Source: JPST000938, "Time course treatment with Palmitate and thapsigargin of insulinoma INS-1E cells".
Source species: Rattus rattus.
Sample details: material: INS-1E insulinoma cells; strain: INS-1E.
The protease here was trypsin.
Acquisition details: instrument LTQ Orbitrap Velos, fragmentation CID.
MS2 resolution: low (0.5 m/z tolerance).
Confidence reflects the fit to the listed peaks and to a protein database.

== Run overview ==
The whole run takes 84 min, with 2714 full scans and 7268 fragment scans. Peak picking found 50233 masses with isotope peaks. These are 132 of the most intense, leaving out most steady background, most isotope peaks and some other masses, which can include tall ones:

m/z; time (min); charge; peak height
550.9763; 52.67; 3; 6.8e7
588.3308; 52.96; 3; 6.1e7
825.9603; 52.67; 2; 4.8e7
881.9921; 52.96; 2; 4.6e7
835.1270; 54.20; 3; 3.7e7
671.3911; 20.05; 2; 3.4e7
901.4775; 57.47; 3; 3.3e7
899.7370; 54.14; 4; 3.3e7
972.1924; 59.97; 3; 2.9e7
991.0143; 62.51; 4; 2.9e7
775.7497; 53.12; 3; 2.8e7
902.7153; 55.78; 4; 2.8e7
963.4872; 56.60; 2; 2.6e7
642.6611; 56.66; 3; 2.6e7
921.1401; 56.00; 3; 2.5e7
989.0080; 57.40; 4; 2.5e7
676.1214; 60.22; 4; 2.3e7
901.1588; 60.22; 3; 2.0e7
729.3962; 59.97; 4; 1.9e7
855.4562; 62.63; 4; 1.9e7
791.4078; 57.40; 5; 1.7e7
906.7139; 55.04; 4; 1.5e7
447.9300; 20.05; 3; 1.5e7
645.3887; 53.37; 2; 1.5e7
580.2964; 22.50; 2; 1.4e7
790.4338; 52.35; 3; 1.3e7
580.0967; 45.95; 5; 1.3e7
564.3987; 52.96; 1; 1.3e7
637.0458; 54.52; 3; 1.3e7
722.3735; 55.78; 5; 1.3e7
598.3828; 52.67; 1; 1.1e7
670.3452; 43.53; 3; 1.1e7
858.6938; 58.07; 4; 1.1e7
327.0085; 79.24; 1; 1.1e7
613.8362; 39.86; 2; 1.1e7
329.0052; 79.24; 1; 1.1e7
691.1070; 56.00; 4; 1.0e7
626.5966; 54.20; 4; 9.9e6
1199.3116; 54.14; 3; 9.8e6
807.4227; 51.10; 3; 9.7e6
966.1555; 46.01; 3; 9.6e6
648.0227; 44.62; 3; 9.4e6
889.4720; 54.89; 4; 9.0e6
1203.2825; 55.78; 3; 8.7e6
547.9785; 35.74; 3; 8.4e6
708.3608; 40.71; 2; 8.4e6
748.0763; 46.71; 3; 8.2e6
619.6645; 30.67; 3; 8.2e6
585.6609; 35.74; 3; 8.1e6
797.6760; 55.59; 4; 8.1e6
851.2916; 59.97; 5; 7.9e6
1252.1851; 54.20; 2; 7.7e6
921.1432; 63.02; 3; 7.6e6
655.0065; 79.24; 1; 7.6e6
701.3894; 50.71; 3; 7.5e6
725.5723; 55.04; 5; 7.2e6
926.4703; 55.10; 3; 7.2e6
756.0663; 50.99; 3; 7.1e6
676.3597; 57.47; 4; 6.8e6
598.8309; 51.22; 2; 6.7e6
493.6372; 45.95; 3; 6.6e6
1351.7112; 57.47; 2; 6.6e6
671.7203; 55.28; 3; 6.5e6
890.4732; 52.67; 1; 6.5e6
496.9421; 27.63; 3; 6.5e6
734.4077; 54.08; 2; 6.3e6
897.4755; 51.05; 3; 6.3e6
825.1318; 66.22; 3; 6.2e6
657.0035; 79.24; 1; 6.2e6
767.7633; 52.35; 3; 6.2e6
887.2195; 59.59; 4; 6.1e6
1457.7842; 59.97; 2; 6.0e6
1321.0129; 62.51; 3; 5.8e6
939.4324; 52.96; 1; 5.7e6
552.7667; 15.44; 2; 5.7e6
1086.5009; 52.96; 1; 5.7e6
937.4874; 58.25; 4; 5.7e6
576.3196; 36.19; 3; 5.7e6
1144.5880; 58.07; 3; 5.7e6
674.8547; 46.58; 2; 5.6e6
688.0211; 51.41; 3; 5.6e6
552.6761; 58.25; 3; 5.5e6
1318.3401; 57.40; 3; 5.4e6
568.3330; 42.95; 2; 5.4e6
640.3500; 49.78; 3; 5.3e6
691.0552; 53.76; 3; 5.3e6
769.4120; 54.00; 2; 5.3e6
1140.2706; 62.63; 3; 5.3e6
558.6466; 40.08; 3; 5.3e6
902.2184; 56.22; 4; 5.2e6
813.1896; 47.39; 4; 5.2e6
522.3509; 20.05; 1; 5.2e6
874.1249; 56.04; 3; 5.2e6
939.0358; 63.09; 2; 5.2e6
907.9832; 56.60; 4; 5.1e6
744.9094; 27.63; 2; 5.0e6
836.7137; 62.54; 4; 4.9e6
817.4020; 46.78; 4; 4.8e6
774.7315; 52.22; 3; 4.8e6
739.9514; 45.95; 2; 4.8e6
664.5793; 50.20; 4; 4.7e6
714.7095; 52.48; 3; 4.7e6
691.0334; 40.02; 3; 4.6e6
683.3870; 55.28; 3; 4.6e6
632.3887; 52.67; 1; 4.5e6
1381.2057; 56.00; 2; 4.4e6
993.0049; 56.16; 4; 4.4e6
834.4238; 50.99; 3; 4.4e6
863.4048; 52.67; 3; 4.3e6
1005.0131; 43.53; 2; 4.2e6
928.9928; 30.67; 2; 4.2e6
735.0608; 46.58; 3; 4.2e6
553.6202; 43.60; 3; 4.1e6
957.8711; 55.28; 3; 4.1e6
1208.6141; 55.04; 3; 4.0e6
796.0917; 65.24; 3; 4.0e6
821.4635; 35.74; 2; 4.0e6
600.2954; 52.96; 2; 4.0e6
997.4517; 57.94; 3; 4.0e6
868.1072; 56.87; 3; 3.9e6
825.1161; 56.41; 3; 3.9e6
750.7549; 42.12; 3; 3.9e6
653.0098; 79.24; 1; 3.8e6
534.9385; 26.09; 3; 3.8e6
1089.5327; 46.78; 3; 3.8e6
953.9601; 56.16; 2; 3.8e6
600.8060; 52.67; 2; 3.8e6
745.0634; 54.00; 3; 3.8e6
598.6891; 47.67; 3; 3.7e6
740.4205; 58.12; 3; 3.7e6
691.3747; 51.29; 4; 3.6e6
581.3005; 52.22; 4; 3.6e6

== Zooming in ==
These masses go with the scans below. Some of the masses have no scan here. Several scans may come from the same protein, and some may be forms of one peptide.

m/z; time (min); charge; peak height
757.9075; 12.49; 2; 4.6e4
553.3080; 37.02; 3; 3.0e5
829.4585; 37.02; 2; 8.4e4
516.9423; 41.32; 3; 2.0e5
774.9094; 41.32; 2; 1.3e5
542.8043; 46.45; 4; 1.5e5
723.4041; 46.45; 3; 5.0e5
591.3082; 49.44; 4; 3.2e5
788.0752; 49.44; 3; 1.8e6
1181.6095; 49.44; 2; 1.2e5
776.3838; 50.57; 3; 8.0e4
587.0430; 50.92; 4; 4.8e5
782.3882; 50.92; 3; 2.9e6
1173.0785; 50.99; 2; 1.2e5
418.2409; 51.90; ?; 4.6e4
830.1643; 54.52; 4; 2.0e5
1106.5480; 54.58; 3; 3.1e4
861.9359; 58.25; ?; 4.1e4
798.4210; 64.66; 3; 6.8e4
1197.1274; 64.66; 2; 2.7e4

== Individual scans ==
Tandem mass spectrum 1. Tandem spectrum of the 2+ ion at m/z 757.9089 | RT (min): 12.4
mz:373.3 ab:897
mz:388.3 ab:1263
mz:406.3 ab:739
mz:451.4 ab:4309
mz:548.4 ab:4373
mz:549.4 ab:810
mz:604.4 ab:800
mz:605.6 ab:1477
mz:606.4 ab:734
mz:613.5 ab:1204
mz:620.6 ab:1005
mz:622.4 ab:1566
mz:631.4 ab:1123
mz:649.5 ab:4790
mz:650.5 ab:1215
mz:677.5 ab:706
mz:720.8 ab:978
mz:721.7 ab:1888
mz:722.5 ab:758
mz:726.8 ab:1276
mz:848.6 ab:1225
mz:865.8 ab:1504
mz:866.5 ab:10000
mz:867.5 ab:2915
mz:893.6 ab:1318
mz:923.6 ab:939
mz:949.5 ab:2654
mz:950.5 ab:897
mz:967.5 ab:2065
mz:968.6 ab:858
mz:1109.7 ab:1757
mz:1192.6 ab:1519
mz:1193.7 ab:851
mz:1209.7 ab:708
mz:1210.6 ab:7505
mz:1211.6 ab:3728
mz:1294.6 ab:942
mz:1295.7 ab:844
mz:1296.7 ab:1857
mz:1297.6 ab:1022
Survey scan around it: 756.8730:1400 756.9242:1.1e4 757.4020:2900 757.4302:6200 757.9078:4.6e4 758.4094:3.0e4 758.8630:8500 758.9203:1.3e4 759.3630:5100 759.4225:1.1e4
Proposed peptide: [iTRAQ8plex]-TSEEDTPK[iTRAQ8plex]
Estimated probability: 99%
Source protein: Inhibitor of growth family, member 5 (Ing5, A0A8I6GKJ6, Rattus norvegicus)
Ion assignments:
mz:373.3 ab:897 "unassigned"
mz:388.3 ab:1263 "unassigned"
mz:406.3 ab:739 "b1"
mz:451.4 ab:4309 "y1"
mz:548.4 ab:4373 "y2"
mz:549.4 ab:810 "y2+i"
mz:604.4 ab:800 "b3-H2O"
mz:605.6 ab:1477 "unassigned"
mz:606.4 ab:734 "unassigned"
mz:613.5 ab:1204 "unassigned"
mz:620.6 ab:1005 "unassigned"
mz:622.4 ab:1566 "b3"
mz:631.4 ab:1123 "y3-H2O"
mz:649.5 ab:4790 "y3"
mz:650.5 ab:1215 "y3+i"
mz:677.5 ab:706 "unassigned"
mz:720.8 ab:978 "unassigned"
mz:721.7 ab:1888 "unassigned"
mz:722.5 ab:758 "unassigned"
mz:726.8 ab:1276 "unassigned"
mz:848.6 ab:1225 "unassigned"
mz:865.8 ab:1504 "unassigned"
mz:866.5 ab:10000 "b5"
mz:867.5 ab:2915 "b5+i"
mz:893.6 ab:1318 "y5"
mz:923.6 ab:939 "unassigned"
mz:949.5 ab:2654 "b6-H2O"
mz:950.5 ab:897 "b6-H2O+i"
mz:967.5 ab:2065 "b6"
mz:968.6 ab:858 "b6+i"
mz:1109.7 ab:1757 "y7"
mz:1192.6 ab:1519 "unassigned"
mz:1193.7 ab:851 "unassigned"
mz:1209.7 ab:708 "unassigned"
mz:1210.6 ab:7505 "unassigned"
mz:1211.6 ab:3728 "unassigned"
mz:1294.6 ab:942 "unassigned"
mz:1295.7 ab:844 "unassigned"
mz:1296.7 ab:1857 "unassigned"
mz:1297.6 ab:1022 "unassigned"

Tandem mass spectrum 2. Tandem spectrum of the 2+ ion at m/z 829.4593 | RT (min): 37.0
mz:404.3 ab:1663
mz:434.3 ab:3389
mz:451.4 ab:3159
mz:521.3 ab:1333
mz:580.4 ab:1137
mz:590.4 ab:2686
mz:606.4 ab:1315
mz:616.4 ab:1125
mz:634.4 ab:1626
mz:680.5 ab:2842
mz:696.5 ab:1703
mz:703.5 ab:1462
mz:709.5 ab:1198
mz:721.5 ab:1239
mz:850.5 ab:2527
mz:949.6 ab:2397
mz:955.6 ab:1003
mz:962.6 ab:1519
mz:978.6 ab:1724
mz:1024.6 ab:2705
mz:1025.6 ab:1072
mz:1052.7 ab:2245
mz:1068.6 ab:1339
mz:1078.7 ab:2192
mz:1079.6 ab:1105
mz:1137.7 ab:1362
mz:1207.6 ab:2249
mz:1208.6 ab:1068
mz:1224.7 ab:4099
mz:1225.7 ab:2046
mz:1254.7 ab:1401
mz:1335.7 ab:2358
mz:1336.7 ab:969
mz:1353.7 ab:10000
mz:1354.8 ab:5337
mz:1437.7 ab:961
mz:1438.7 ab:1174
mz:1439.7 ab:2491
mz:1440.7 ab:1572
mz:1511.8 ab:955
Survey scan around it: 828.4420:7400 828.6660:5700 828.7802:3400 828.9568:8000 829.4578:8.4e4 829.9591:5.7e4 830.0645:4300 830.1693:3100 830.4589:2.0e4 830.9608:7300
Proposed peptide: [iTRAQ8plex]-ESLSEVEEK[iTRAQ8plex]
Estimated probability: 99%
Source protein: Leucine-rich repeat flightless-interacting protein 2 (Lrrfip2, Q4V7E8, Rattus norvegicus)
Ion assignments:
mz:404.3 ab:1663 "unassigned"
mz:434.3 ab:3389 "b1"
mz:451.4 ab:3159 "y1"
mz:521.3 ab:1333 "b2"
mz:580.4 ab:1137 "y2"
mz:590.4 ab:2686 "unassigned"
mz:606.4 ab:1315 "a3"
mz:616.4 ab:1125 "b3-H2O"
mz:634.4 ab:1626 "b3"
mz:680.5 ab:2842 "unassigned"
mz:696.5 ab:1703 "unassigned"
mz:703.5 ab:1462 "b4-H2O"
mz:709.5 ab:1198 "y3"
mz:721.5 ab:1239 "b4"
mz:850.5 ab:2527 "b5"
mz:949.6 ab:2397 "b6"
mz:955.6 ab:1003 "unassigned"
mz:962.6 ab:1519 "unassigned"
mz:978.6 ab:1724 "unassigned"
mz:1024.6 ab:2705 "y6"
mz:1025.6 ab:1072 "y6+i"
mz:1052.7 ab:2245 "unassigned"
mz:1068.6 ab:1339 "unassigned"
mz:1078.7 ab:2192 "b7"
mz:1079.6 ab:1105 "b7+i"
mz:1137.7 ab:1362 "y7"
mz:1207.6 ab:2249 "b8"
mz:1208.6 ab:1068 "b8+i"
mz:1224.7 ab:4099 "y8"
mz:1225.7 ab:2046 "y8+i"
mz:1254.7 ab:1401 "unassigned"
mz:1335.7 ab:2358 "unassigned"
mz:1336.7 ab:969 "unassigned"
mz:1353.7 ab:10000 "unassigned"
mz:1354.8 ab:5337 "unassigned"
mz:1437.7 ab:961 "unassigned"
mz:1438.7 ab:1174 "unassigned"
mz:1439.7 ab:2491 "unassigned"
mz:1440.7 ab:1572 "unassigned"
mz:1511.8 ab:955 "unassigned"

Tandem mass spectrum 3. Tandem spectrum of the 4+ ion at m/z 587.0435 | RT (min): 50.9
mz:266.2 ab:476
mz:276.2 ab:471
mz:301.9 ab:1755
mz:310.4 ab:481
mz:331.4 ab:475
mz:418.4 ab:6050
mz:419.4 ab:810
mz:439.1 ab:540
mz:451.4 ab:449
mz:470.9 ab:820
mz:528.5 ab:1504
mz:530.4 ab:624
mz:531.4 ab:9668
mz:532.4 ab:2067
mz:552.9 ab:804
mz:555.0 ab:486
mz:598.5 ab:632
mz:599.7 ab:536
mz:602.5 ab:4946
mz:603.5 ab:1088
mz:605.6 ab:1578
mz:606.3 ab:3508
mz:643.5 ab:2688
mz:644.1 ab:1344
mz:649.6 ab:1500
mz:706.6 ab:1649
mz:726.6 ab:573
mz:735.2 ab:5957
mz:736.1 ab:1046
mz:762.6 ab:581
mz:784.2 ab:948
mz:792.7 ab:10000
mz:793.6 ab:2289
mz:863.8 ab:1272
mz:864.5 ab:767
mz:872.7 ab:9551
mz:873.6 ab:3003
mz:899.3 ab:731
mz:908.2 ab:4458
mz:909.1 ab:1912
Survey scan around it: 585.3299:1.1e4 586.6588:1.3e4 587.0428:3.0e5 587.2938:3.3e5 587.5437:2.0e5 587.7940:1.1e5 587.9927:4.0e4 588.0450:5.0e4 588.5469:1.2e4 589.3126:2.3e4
Proposed peptide: [iTRAQ8plex]-LLAC[Carbamidomethyl]DGNEIDTM[Oxidation]FVDRR
Estimated probability: 99%
Source protein: Phosphatidylserine lipase ABHD16A (Abhd16a, Q6MG55, Rattus norvegicus)
Ion assignments:
mz:266.2 ab:476 "unassigned"
mz:276.2 ab:471 "unassigned"
mz:301.9 ab:1755 "b3^2"
mz:310.4 ab:481 "unassigned"
mz:331.4 ab:475 "y2"
mz:418.4 ab:6050 "b1"
mz:419.4 ab:810 "b1+i"
mz:439.1 ab:540 "unassigned"
mz:451.4 ab:449 "unassigned"
mz:470.9 ab:820 "y7^2"
mz:528.5 ab:1504 "y8^2"
mz:530.4 ab:624 "unassigned"
mz:531.4 ab:9668 "b2"
mz:532.4 ab:2067 "b2+i"
mz:552.9 ab:804 "unassigned"
mz:555.0 ab:486 "unassigned"
mz:598.5 ab:632 "unassigned"
mz:599.7 ab:536 "unassigned"
mz:602.5 ab:4946 "b3"
mz:603.5 ab:1088 "b3+i"
mz:605.6 ab:1578 "unassigned"
mz:606.3 ab:3508 "unassigned"
mz:643.5 ab:2688 "y16^3"
mz:644.1 ab:1344 "unassigned"
mz:649.6 ab:1500 "y10^2"
mz:706.6 ab:1649 "y11^2"
mz:726.6 ab:573 "unassigned"
mz:735.2 ab:5957 "y12^2"
mz:736.1 ab:1046 "unassigned"
mz:762.6 ab:581 "b4"
mz:784.2 ab:948 "unassigned"
mz:792.7 ab:10000 "y13^2"
mz:793.6 ab:2289 "unassigned"
mz:863.8 ab:1272 "unassigned"
mz:864.5 ab:767 "unassigned"
mz:872.7 ab:9551 "y14^2"
mz:873.6 ab:3003 "unassigned"
mz:899.3 ab:731 "unassigned"
mz:908.2 ab:4458 "y15^2"
mz:909.1 ab:1912 "unassigned"

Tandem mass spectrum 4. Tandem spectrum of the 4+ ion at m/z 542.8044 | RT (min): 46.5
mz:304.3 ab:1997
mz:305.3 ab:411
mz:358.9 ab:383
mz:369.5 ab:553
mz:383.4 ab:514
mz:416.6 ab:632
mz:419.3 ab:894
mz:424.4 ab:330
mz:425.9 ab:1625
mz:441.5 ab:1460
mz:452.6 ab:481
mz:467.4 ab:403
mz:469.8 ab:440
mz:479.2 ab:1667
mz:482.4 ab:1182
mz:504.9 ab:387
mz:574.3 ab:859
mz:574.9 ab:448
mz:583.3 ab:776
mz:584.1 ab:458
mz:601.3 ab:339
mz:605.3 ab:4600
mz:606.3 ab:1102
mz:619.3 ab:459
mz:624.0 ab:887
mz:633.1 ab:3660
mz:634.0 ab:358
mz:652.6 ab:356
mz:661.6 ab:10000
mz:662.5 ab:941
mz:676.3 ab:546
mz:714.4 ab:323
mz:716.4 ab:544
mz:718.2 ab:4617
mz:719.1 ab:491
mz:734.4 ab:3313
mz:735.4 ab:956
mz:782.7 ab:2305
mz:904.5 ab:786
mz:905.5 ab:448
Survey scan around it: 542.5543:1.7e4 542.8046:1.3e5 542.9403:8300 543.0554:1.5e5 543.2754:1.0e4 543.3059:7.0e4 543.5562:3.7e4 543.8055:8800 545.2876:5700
Proposed peptide: [iTRAQ8plex]-K[iTRAQ8plex]ILDSVGIEADDER
Estimated probability: 99%
Source protein: Large ribosomal subunit protein P2 (Rplp2, P02401, Rattus norvegicus)
Ion assignments:
mz:304.3 ab:1997 "y2"
mz:305.3 ab:411 "unassigned"
mz:358.9 ab:383 "unassigned"
mz:369.5 ab:553 "b1^2"
mz:383.4 ab:514 "unassigned"
mz:416.6 ab:632 "unassigned"
mz:419.3 ab:894 "y3"
mz:424.4 ab:330 "y7^2"
mz:425.9 ab:1625 "b2^2"
mz:441.5 ab:1460 "unassigned"
mz:452.6 ab:481 "unassigned"
mz:467.4 ab:403 "unassigned"
mz:469.8 ab:440 "unassigned"
mz:479.2 ab:1667 "unassigned"
mz:482.4 ab:1182 "b3^2"
mz:504.9 ab:387 "unassigned"
mz:574.3 ab:859 "unassigned"
mz:574.9 ab:448 "unassigned"
mz:583.3 ab:776 "unassigned"
mz:584.1 ab:458 "unassigned"
mz:601.3 ab:339 "unassigned"
mz:605.3 ab:4600 "y5"
mz:606.3 ab:1102 "y5+i"
mz:619.3 ab:459 "unassigned"
mz:624.0 ab:887 "unassigned"
mz:633.1 ab:3660 "b6^2"
mz:634.0 ab:358 "unassigned"
mz:652.6 ab:356 "unassigned"
mz:661.6 ab:10000 "b7^2"
mz:662.5 ab:941 "unassigned"
mz:676.3 ab:546 "unassigned"
mz:714.4 ab:323 "unassigned"
mz:716.4 ab:544 "unassigned"
mz:718.2 ab:4617 "b8^2"
mz:719.1 ab:491 "unassigned"
mz:734.4 ab:3313 "y6"
mz:735.4 ab:956 "y6+i"
mz:782.7 ab:2305 "b9^2"
mz:904.5 ab:786 "y8"
mz:905.5 ab:448 "y8+i"

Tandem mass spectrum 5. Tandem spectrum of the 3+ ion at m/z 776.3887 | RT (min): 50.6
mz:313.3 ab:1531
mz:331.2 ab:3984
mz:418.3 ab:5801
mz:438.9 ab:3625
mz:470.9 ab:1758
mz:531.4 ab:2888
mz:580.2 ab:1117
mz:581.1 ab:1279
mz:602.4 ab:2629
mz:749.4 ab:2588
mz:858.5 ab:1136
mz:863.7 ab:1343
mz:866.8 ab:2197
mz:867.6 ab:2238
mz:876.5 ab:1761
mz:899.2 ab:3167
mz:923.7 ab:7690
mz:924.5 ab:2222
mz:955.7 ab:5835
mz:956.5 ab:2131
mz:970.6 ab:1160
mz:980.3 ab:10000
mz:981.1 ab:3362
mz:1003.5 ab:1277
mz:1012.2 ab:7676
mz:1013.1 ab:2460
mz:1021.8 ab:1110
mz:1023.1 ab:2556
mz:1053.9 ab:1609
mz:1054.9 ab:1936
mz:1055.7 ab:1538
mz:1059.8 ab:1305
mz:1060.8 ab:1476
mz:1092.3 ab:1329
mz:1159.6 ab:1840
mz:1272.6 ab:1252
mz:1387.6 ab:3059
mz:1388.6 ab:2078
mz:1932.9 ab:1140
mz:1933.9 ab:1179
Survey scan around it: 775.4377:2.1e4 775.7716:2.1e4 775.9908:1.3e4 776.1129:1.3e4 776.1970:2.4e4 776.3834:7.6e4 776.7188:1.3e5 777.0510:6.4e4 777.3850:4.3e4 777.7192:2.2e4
Proposed peptide: [iTRAQ8plex]-LLAC[Carbamidomethyl]D[Dehydrated]GNEIDTM[Oxidation]FVDRR
Estimated probability: 25%
Close rivals: [iTRAQ8plex]-LLAC[Carbamidomethyl]DGNE[Dehydrated]IDTM[Oxidation]FVDRR, 15%
These differ only in where the modification sits.
Source protein: Phosphatidylserine lipase ABHD16A (Abhd16a, Q6MG55, Rattus norvegicus), if the peptide is right
Ion assignments for the leading candidate:
mz:313.3 ab:1531 "y2-H2O"
mz:331.2 ab:3984 "y2"
mz:418.3 ab:5801 "b1"
mz:438.9 ab:3625 "unassigned"
mz:470.9 ab:1758 "y7^2"
mz:531.4 ab:2888 "b2"
mz:580.2 ab:1117 "b8^2"
mz:581.1 ab:1279 "unassigned"
mz:602.4 ab:2629 "b3"
mz:749.4 ab:2588 "unassigned"
mz:858.5 ab:1136 "unassigned"
mz:863.7 ab:1343 "y14^2"
mz:866.8 ab:2197 "unassigned"
mz:867.6 ab:2238 "unassigned"
mz:876.5 ab:1761 "unassigned"
mz:899.2 ab:3167 "y15^2"
mz:923.7 ab:7690 "unassigned"
mz:924.5 ab:2222 "unassigned"
mz:955.7 ab:5835 "y16^2"
mz:956.5 ab:2131 "unassigned"
mz:970.6 ab:1160 "unassigned"
mz:980.3 ab:10000 "unassigned"
mz:981.1 ab:3362 "unassigned"
mz:1003.5 ab:1277 "unassigned"
mz:1012.2 ab:7676 "unassigned"
mz:1013.1 ab:2460 "unassigned"
mz:1021.8 ab:1110 "unassigned"
mz:1023.1 ab:2556 "unassigned"
mz:1053.9 ab:1609 "unassigned"
mz:1054.9 ab:1936 "unassigned"
mz:1055.7 ab:1538 "unassigned"
mz:1059.8 ab:1305 "unassigned"
mz:1060.8 ab:1476 "unassigned"
mz:1092.3 ab:1329 "unassigned"
mz:1159.6 ab:1840 "b8"
mz:1272.6 ab:1252 "b9"
mz:1387.6 ab:3059 "b10"
mz:1388.6 ab:2078 "b10+i"
mz:1932.9 ab:1140 "unassigned"
mz:1933.9 ab:1179 "unassigned"

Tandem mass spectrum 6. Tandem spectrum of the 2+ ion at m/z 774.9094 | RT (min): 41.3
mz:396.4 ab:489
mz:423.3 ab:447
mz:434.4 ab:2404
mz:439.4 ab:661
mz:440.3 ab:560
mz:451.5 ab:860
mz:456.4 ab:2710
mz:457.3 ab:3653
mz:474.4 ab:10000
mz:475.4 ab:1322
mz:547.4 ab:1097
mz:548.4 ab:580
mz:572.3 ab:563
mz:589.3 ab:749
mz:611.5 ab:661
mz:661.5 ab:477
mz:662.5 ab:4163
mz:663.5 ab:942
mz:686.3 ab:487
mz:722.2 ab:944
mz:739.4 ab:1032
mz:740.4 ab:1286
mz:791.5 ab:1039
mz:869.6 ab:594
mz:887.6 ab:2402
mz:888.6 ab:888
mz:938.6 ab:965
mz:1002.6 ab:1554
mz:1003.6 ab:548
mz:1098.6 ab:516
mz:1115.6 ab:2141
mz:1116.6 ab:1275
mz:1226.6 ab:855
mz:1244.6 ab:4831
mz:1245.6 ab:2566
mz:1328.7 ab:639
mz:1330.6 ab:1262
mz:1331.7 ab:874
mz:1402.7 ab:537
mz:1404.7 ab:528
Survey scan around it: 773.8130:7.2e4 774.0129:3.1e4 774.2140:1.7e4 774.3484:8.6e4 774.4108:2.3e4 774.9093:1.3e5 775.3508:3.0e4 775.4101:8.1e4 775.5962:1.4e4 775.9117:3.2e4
Proposed peptide: [iTRAQ8plex]-EIDEFC[Carbamidomethyl]K[iTRAQ8plex]
Estimated probability: 99%
Source protein: Sorbitol dehydrogenase (Sord, P27867, Rattus norvegicus)
Ion assignments:
mz:396.4 ab:489 "unassigned"
mz:423.3 ab:447 "unassigned"
mz:434.4 ab:2404 "b1"
mz:439.4 ab:661 "unassigned"
mz:440.3 ab:560 "unassigned"
mz:451.5 ab:860 "y1"
mz:456.4 ab:2710 "unassigned"
mz:457.3 ab:3653 "unassigned"
mz:474.4 ab:10000 "unassigned"
mz:475.4 ab:1322 "unassigned"
mz:547.4 ab:1097 "b2"
mz:548.4 ab:580 "unassigned"
mz:572.3 ab:563 "unassigned"
mz:589.3 ab:749 "unassigned"
mz:611.5 ab:661 "y2"
mz:661.5 ab:477 "unassigned"
mz:662.5 ab:4163 "b3"
mz:663.5 ab:942 "b3+i"
mz:686.3 ab:487 "unassigned"
mz:722.2 ab:944 "unassigned"
mz:739.4 ab:1032 "unassigned"
mz:740.4 ab:1286 "y3-H2O"
mz:791.5 ab:1039 "b4"
mz:869.6 ab:594 "y4-H2O"
mz:887.6 ab:2402 "y4"
mz:888.6 ab:888 "y4+i"
mz:938.6 ab:965 "b5"
mz:1002.6 ab:1554 "y5"
mz:1003.6 ab:548 "y5+i"
mz:1098.6 ab:516 "unassigned"
mz:1115.6 ab:2141 "y6"
mz:1116.6 ab:1275 "y6+i"
mz:1226.6 ab:855 "unassigned"
mz:1244.6 ab:4831 "unassigned"
mz:1245.6 ab:2566 "unassigned"
mz:1328.7 ab:639 "unassigned"
mz:1330.6 ab:1262 "unassigned"
mz:1331.7 ab:874 "unassigned"
mz:1402.7 ab:537 "unassigned"
mz:1404.7 ab:528 "unassigned"

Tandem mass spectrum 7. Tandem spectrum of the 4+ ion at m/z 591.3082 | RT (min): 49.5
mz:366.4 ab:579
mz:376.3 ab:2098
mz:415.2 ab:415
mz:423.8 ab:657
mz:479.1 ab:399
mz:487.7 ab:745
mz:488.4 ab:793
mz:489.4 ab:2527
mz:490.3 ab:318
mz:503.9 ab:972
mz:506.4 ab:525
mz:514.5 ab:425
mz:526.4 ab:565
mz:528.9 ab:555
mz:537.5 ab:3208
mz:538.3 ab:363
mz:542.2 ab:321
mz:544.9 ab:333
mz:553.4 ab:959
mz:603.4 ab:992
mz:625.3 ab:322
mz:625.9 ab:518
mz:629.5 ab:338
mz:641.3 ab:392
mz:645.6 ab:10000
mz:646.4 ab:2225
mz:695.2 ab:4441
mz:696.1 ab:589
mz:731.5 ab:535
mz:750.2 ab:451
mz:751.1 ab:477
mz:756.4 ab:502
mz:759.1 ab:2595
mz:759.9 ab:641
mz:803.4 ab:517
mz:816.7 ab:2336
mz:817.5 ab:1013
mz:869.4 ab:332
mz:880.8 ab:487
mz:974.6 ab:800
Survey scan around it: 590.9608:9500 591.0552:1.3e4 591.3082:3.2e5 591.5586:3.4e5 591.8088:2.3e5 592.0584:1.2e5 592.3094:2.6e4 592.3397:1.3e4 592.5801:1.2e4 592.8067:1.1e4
Proposed peptide: [iTRAQ8plex]-ALNQDQVIAVHIDN[Deamidated]GFM[Oxidation]R
Estimated probability: 98%
Source protein: GMP synthase [glutamine-hydrolyzing] (Gmps, Q4V7C6, Rattus norvegicus)
Ion assignments:
mz:366.4 ab:579 "unassigned"
mz:376.3 ab:2098 "b1"
mz:415.2 ab:415 "unassigned"
mz:423.8 ab:657 "unassigned"
mz:479.1 ab:399 "unassigned"
mz:487.7 ab:745 "unassigned"
mz:488.4 ab:793 "unassigned"
mz:489.4 ab:2527 "b2"
mz:490.3 ab:318 "b2+i"
mz:503.9 ab:972 "y8^2"
mz:506.4 ab:525 "unassigned"
mz:514.5 ab:425 "unassigned"
mz:526.4 ab:565 "y4"
mz:528.9 ab:555 "unassigned"
mz:537.5 ab:3208 "b7^2"
mz:538.3 ab:363 "unassigned"
mz:542.2 ab:321 "unassigned"
mz:544.9 ab:333 "unassigned"
mz:553.4 ab:959 "y9^2"
mz:603.4 ab:992 "b3"
mz:625.3 ab:322 "unassigned"
mz:625.9 ab:518 "unassigned"
mz:629.5 ab:338 "b9^2"
mz:641.3 ab:392 "y5"
mz:645.6 ab:10000 "y11^2"
mz:646.4 ab:2225 "unassigned"
mz:695.2 ab:4441 "y12^2"
mz:696.1 ab:589 "unassigned"
mz:731.5 ab:535 "b4"
mz:750.2 ab:451 "unassigned"
mz:751.1 ab:477 "unassigned"
mz:756.4 ab:502 "y6"
mz:759.1 ab:2595 "y13^2"
mz:759.9 ab:641 "unassigned"
mz:803.4 ab:517 "unassigned"
mz:816.7 ab:2336 "y14^2"
mz:817.5 ab:1013 "unassigned"
mz:869.4 ab:332 "y7"
mz:880.8 ab:487 "unassigned"
mz:974.6 ab:800 "b6"

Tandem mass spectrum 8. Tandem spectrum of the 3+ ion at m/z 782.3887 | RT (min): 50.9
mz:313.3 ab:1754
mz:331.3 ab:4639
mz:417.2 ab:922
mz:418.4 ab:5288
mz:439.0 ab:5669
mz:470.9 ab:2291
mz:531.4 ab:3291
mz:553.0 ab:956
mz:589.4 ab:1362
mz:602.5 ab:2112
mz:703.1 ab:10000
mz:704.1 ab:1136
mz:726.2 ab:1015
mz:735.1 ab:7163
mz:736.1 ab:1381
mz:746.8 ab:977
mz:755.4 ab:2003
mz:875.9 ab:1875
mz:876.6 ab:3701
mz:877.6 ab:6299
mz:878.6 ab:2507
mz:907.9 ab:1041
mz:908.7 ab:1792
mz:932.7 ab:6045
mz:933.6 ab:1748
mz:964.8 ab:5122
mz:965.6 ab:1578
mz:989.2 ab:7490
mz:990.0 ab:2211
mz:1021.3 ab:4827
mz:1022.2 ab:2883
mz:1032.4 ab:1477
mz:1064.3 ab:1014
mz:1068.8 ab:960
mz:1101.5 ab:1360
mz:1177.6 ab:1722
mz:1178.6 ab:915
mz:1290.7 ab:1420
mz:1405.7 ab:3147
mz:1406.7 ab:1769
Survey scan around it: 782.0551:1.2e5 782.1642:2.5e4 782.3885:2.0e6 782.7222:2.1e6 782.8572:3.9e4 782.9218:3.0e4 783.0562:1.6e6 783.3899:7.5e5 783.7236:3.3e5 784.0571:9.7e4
Same neutral mass as scan 3, at another charge and at about the same time. The peaks in common include scan 3's b1, b2, b3, y2, y7^2, y12^2 and y15^2.
Proposed peptide: [iTRAQ8plex]-LLAC[Carbamidomethyl]DGNEIDTM[Oxidation]FVDRR
Estimated probability: 99%
Source protein: Phosphatidylserine lipase ABHD16A (Abhd16a, Q6MG55, Rattus norvegicus)
Ion assignments:
mz:313.3 ab:1754 "y2-H2O"
mz:331.3 ab:4639 "y2"
mz:417.2 ab:922 "unassigned"
mz:418.4 ab:5288 "b1"
mz:439.0 ab:5669 "unassigned"
mz:470.9 ab:2291 "y7^2"
mz:531.4 ab:3291 "b2"
mz:553.0 ab:956 "unassigned"
mz:589.4 ab:1362 "b8^2"
mz:602.5 ab:2112 "b3"
mz:703.1 ab:10000 "b10^2"
mz:704.1 ab:1136 "unassigned"
mz:726.2 ab:1015 "unassigned"
mz:735.1 ab:7163 "y12^2"
mz:736.1 ab:1381 "unassigned"
mz:746.8 ab:977 "unassigned"
mz:755.4 ab:2003 "unassigned"
mz:875.9 ab:1875 "unassigned"
mz:876.6 ab:3701 "unassigned"
mz:877.6 ab:6299 "b5"
mz:878.6 ab:2507 "b5+i"
mz:907.9 ab:1041 "y15^2"
mz:908.7 ab:1792 "unassigned"
mz:932.7 ab:6045 "unassigned"
mz:933.6 ab:1748 "unassigned"
mz:964.8 ab:5122 "y16^2"
mz:965.6 ab:1578 "unassigned"
mz:989.2 ab:7490 "unassigned"
mz:990.0 ab:2211 "unassigned"
mz:1021.3 ab:4827 "unassigned"
mz:1022.2 ab:2883 "unassigned"
mz:1032.4 ab:1477 "unassigned"
mz:1064.3 ab:1014 "unassigned"
mz:1068.8 ab:960 "unassigned"
mz:1101.5 ab:1360 "unassigned"
mz:1177.6 ab:1722 "b8"
mz:1178.6 ab:915 "b8+i"
mz:1290.7 ab:1420 "b9"
mz:1405.7 ab:3147 "b10"
mz:1406.7 ab:1769 "b10+i"

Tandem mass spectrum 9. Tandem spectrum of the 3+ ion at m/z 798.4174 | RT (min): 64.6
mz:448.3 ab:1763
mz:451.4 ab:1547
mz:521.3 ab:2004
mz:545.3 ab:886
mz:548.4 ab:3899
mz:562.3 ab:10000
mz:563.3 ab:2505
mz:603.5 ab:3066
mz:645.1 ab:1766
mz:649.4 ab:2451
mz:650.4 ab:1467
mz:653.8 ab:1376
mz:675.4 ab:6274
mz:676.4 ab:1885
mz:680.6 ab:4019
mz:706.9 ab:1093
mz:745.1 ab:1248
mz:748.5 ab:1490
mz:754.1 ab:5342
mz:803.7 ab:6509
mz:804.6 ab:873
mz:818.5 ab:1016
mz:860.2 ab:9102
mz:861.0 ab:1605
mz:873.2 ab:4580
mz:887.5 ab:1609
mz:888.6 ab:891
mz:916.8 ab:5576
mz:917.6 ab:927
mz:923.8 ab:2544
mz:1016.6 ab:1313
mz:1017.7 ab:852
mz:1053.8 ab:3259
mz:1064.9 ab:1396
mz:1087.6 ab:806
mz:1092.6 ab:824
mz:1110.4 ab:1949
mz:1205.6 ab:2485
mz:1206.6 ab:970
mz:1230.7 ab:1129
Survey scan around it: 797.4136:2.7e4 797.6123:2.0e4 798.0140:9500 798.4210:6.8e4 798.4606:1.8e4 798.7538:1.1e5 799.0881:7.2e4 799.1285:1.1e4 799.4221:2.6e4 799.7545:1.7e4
Proposed peptide: [iTRAQ8plex]-TDPSLC[Carbamidomethyl]NITAEVLLNC[Carbamidomethyl]LR
Estimated probability: 99%
Source protein: HECT domain E3 ubiquitin protein ligase 4 (Hectd4, A0A8I5ZZM0, Rattus norvegicus)
Ion assignments:
mz:448.3 ab:1763 "y3"
mz:451.4 ab:1547 "unassigned"
mz:521.3 ab:2004 "b2"
mz:545.3 ab:886 "y4-NH3"
mz:548.4 ab:3899 "unassigned"
mz:562.3 ab:10000 "y4"
mz:563.3 ab:2505 "y4+i"
mz:603.5 ab:3066 "b8^2"
mz:645.1 ab:1766 "b9-H2O^2"
mz:649.4 ab:2451 "unassigned"
mz:650.4 ab:1467 "unassigned"
mz:653.8 ab:1376 "b9^2"
mz:675.4 ab:6274 "y5"
mz:676.4 ab:1885 "y5+i"
mz:680.6 ab:4019 "b10-H2O^2"
mz:706.9 ab:1093 "unassigned"
mz:745.1 ab:1248 "unassigned"
mz:748.5 ab:1490 "unassigned"
mz:754.1 ab:5342 "b11^2"
mz:803.7 ab:6509 "b12^2"
mz:804.6 ab:873 "unassigned"
mz:818.5 ab:1016 "b5"
mz:860.2 ab:9102 "b13^2"
mz:861.0 ab:1605 "unassigned"
mz:873.2 ab:4580 "unassigned"
mz:887.5 ab:1609 "y7"
mz:888.6 ab:891 "unassigned"
mz:916.8 ab:5576 "b14^2"
mz:917.6 ab:927 "unassigned"
mz:923.8 ab:2544 "unassigned"
mz:1016.6 ab:1313 "y8"
mz:1017.7 ab:852 "y8+i"
mz:1053.8 ab:3259 "b16^2"
mz:1064.9 ab:1396 "unassigned"
mz:1087.6 ab:806 "y9"
mz:1092.6 ab:824 "b7"
mz:1110.4 ab:1949 "b17^2"
mz:1205.6 ab:2485 "b8"
mz:1206.6 ab:970 "b8+i"
mz:1230.7 ab:1129 "unassigned"

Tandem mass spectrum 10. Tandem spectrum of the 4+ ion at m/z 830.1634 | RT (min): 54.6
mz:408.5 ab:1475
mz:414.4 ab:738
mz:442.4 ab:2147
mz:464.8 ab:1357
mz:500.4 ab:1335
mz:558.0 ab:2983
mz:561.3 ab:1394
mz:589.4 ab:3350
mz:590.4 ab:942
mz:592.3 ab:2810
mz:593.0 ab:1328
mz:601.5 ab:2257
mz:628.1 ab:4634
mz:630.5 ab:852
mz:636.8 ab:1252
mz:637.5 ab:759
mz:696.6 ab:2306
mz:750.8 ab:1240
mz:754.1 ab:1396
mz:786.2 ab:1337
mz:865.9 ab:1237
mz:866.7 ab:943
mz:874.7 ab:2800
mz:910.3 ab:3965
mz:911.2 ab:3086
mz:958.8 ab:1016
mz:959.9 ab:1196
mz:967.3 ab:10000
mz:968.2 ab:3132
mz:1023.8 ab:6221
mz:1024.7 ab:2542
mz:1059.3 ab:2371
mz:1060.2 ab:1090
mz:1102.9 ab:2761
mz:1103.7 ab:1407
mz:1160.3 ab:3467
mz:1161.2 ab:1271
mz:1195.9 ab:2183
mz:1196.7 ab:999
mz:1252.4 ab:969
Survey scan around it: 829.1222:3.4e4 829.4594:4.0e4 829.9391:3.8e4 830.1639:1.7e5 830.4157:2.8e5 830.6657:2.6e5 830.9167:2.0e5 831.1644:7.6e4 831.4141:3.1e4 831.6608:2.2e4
Proposed peptide: [iTRAQ8plex]-HFPELADSAINAQLDLC[Carbamidomethyl]EDEDVSIRR
Estimated probability: 99%
Source protein: Apoptosis inhibitor 5 (Api5, B1WC49, Rattus norvegicus)
Ion assignments:
mz:408.5 ab:1475 "b4^2"
mz:414.4 ab:738 "a1"
mz:442.4 ab:2147 "b1"
mz:464.8 ab:1357 "b5^2"
mz:500.4 ab:1335 "b6^2"
mz:558.0 ab:2983 "b7^2"
mz:561.3 ab:1394 "a2"
mz:589.4 ab:3350 "b2"
mz:590.4 ab:942 "b2+i"
mz:592.3 ab:2810 "unassigned"
mz:593.0 ab:1328 "unassigned"
mz:601.5 ab:2257 "b8^2"
mz:628.1 ab:4634 "unassigned"
mz:630.5 ab:852 "y5"
mz:636.8 ab:1252 "b9^2"
mz:637.5 ab:759 "unassigned"
mz:696.6 ab:2306 "y11^2"
mz:750.8 ab:1240 "b11^2"
mz:754.1 ab:1396 "y12^2"
mz:786.2 ab:1337 "b12^2"
mz:865.9 ab:1237 "unassigned"
mz:866.7 ab:943 "unassigned"
mz:874.7 ab:2800 "y14^2 or y7"
mz:910.3 ab:3965 "y15^2"
mz:911.2 ab:3086 "unassigned"
mz:958.8 ab:1016 "unassigned"
mz:959.9 ab:1196 "y25^3"
mz:967.3 ab:10000 "y16^2"
mz:968.2 ab:3132 "unassigned"
mz:1023.8 ab:6221 "y17^2"
mz:1024.7 ab:2542 "unassigned"
mz:1059.3 ab:2371 "y18^2"
mz:1060.2 ab:1090 "unassigned"
mz:1102.9 ab:2761 "y19^2"
mz:1103.7 ab:1407 "unassigned"
mz:1160.3 ab:3467 "y20^2"
mz:1161.2 ab:1271 "unassigned"
mz:1195.9 ab:2183 "y21^2"
mz:1196.7 ab:999 "unassigned"
mz:1252.4 ab:969 "y22^2"

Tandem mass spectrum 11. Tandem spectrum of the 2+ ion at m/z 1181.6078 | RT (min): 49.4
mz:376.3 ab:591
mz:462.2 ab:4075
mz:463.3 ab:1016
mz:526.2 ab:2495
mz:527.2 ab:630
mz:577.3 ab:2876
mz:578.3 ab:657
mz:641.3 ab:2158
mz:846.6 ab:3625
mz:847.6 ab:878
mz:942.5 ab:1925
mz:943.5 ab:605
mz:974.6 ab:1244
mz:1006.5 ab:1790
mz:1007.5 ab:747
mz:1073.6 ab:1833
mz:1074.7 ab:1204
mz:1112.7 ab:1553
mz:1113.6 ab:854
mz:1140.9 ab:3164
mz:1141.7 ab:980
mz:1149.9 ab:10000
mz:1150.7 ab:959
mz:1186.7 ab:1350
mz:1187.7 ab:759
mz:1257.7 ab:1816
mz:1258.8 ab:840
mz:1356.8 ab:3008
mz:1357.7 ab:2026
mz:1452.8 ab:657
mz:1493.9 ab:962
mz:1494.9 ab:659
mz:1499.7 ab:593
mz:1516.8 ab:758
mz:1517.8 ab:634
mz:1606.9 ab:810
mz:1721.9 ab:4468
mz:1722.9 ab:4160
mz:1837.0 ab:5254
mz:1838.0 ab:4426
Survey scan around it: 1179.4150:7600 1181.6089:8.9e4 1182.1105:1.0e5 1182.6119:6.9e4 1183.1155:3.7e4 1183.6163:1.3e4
Same neutral mass as scan 7, in a different charge state and at about the same time. The peaks in common include that scan's b1, b6, y4 and y5.
Proposed peptide: [iTRAQ8plex]-ALNQDQVIAVHIDN[Deamidated]GFM[Oxidation]R
Estimated probability: 98%
Source protein: GMP synthase [glutamine-hydrolyzing] (Gmps, Q4V7C6, Rattus norvegicus)
Ion assignments:
mz:376.3 ab:591 "b1"
mz:462.2 ab:4075 "unassigned"
mz:463.3 ab:1016 "unassigned"
mz:526.2 ab:2495 "y4"
mz:527.2 ab:630 "y4+i"
mz:577.3 ab:2876 "unassigned"
mz:578.3 ab:657 "unassigned"
mz:641.3 ab:2158 "y5"
mz:846.6 ab:3625 "b5"
mz:847.6 ab:878 "b5+i"
mz:942.5 ab:1925 "unassigned"
mz:943.5 ab:605 "unassigned"
mz:974.6 ab:1244 "b6"
mz:1006.5 ab:1790 "y8"
mz:1007.5 ab:747 "y8+i"
mz:1073.6 ab:1833 "b7"
mz:1074.7 ab:1204 "b7+i"
mz:1112.7 ab:1553 "unassigned"
mz:1113.6 ab:854 "unassigned"
mz:1140.9 ab:3164 "unassigned"
mz:1141.7 ab:980 "unassigned"
mz:1149.9 ab:10000 "unassigned"
mz:1150.7 ab:959 "unassigned"
mz:1186.7 ab:1350 "b8"
mz:1187.7 ab:759 "b8+i"
mz:1257.7 ab:1816 "b9"
mz:1258.8 ab:840 "b9+i"
mz:1356.8 ab:3008 "b10"
mz:1357.7 ab:2026 "b10+i"
mz:1452.8 ab:657 "unassigned"
mz:1493.9 ab:962 "b11"
mz:1494.9 ab:659 "b11+i"
mz:1499.7 ab:593 "y13-NH3"
mz:1516.8 ab:758 "y13"
mz:1517.8 ab:634 "y13+i"
mz:1606.9 ab:810 "b12"
mz:1721.9 ab:4468 "b13"
mz:1722.9 ab:4160 "b13+i"
mz:1837.0 ab:5254 "b14"
mz:1838.0 ab:4426 "b14+i"

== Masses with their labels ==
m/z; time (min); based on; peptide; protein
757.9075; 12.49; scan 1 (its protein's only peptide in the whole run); [iTRAQ8plex]-TSEEDTPK[iTRAQ8plex]; Ing5 (rests on one peptide)
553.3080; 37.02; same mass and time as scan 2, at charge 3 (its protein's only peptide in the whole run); [iTRAQ8plex]-ESLSEVEEK[iTRAQ8plex]; Lrrfip2 (rests on one peptide)
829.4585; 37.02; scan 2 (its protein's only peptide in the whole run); [iTRAQ8plex]-ESLSEVEEK[iTRAQ8plex]; Lrrfip2 (rests on one peptide)
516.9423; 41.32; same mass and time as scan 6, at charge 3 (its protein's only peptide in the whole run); [iTRAQ8plex]-EIDEFC[Carbamidomethyl]K[iTRAQ8plex]; Sord (rests on one peptide)
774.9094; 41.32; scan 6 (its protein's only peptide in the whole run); [iTRAQ8plex]-EIDEFC[Carbamidomethyl]K[iTRAQ8plex]; Sord (rests on one peptide)
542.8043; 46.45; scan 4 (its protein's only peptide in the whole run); [iTRAQ8plex]-K[iTRAQ8plex]ILDSVGIEADDER; Rplp2 (rests on one peptide)
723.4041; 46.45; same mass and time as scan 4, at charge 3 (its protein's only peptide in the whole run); [iTRAQ8plex]-K[iTRAQ8plex]ILDSVGIEADDER; Rplp2 (rests on one peptide)
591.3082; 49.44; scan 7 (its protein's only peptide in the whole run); [iTRAQ8plex]-ALNQDQVIAVHIDN[Deamidated]GFM[Oxidation]R; Gmps (rests on one peptide)
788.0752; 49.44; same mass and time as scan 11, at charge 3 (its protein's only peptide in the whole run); [iTRAQ8plex]-ALNQDQVIAVHIDN[Deamidated]GFM[Oxidation]R; Gmps (rests on one peptide)
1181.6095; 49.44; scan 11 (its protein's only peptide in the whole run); [iTRAQ8plex]-ALNQDQVIAVHIDN[Deamidated]GFM[Oxidation]R; Gmps (rests on one peptide)
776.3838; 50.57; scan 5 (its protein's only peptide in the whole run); [iTRAQ8plex]-LLAC[Carbamidomethyl]D[Dehydrated]GNEIDTM[Oxidation]FVDRR (only a guess); Abhd16a, if the peptide is right (rests on one peptide)
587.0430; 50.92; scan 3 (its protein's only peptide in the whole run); [iTRAQ8plex]-LLAC[Carbamidomethyl]DGNEIDTM[Oxidation]FVDRR; Abhd16a (rests on one peptide)
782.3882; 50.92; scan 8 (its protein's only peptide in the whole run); [iTRAQ8plex]-LLAC[Carbamidomethyl]DGNEIDTM[Oxidation]FVDRR; Abhd16a (rests on one peptide)
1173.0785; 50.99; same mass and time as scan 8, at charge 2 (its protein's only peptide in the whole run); [iTRAQ8plex]-LLAC[Carbamidomethyl]DGNEIDTM[Oxidation]FVDRR; Abhd16a (rests on one peptide)
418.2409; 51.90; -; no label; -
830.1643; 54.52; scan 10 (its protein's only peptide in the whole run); [iTRAQ8plex]-HFPELADSAINAQLDLC[Carbamidomethyl]EDEDVSIRR; Api5 (rests on one peptide)
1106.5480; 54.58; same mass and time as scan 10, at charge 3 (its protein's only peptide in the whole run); [iTRAQ8plex]-HFPELADSAINAQLDLC[Carbamidomethyl]EDEDVSIRR; Api5 (rests on one peptide)
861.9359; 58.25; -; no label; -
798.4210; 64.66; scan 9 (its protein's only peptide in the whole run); [iTRAQ8plex]-TDPSLC[Carbamidomethyl]NITAEVLLNC[Carbamidomethyl]LR; Hectd4 (rests on one peptide)
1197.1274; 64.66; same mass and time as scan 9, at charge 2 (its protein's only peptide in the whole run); [iTRAQ8plex]-TDPSLC[Carbamidomethyl]NITAEVLLNC[Carbamidomethyl]LR; Hectd4 (rests on one peptide)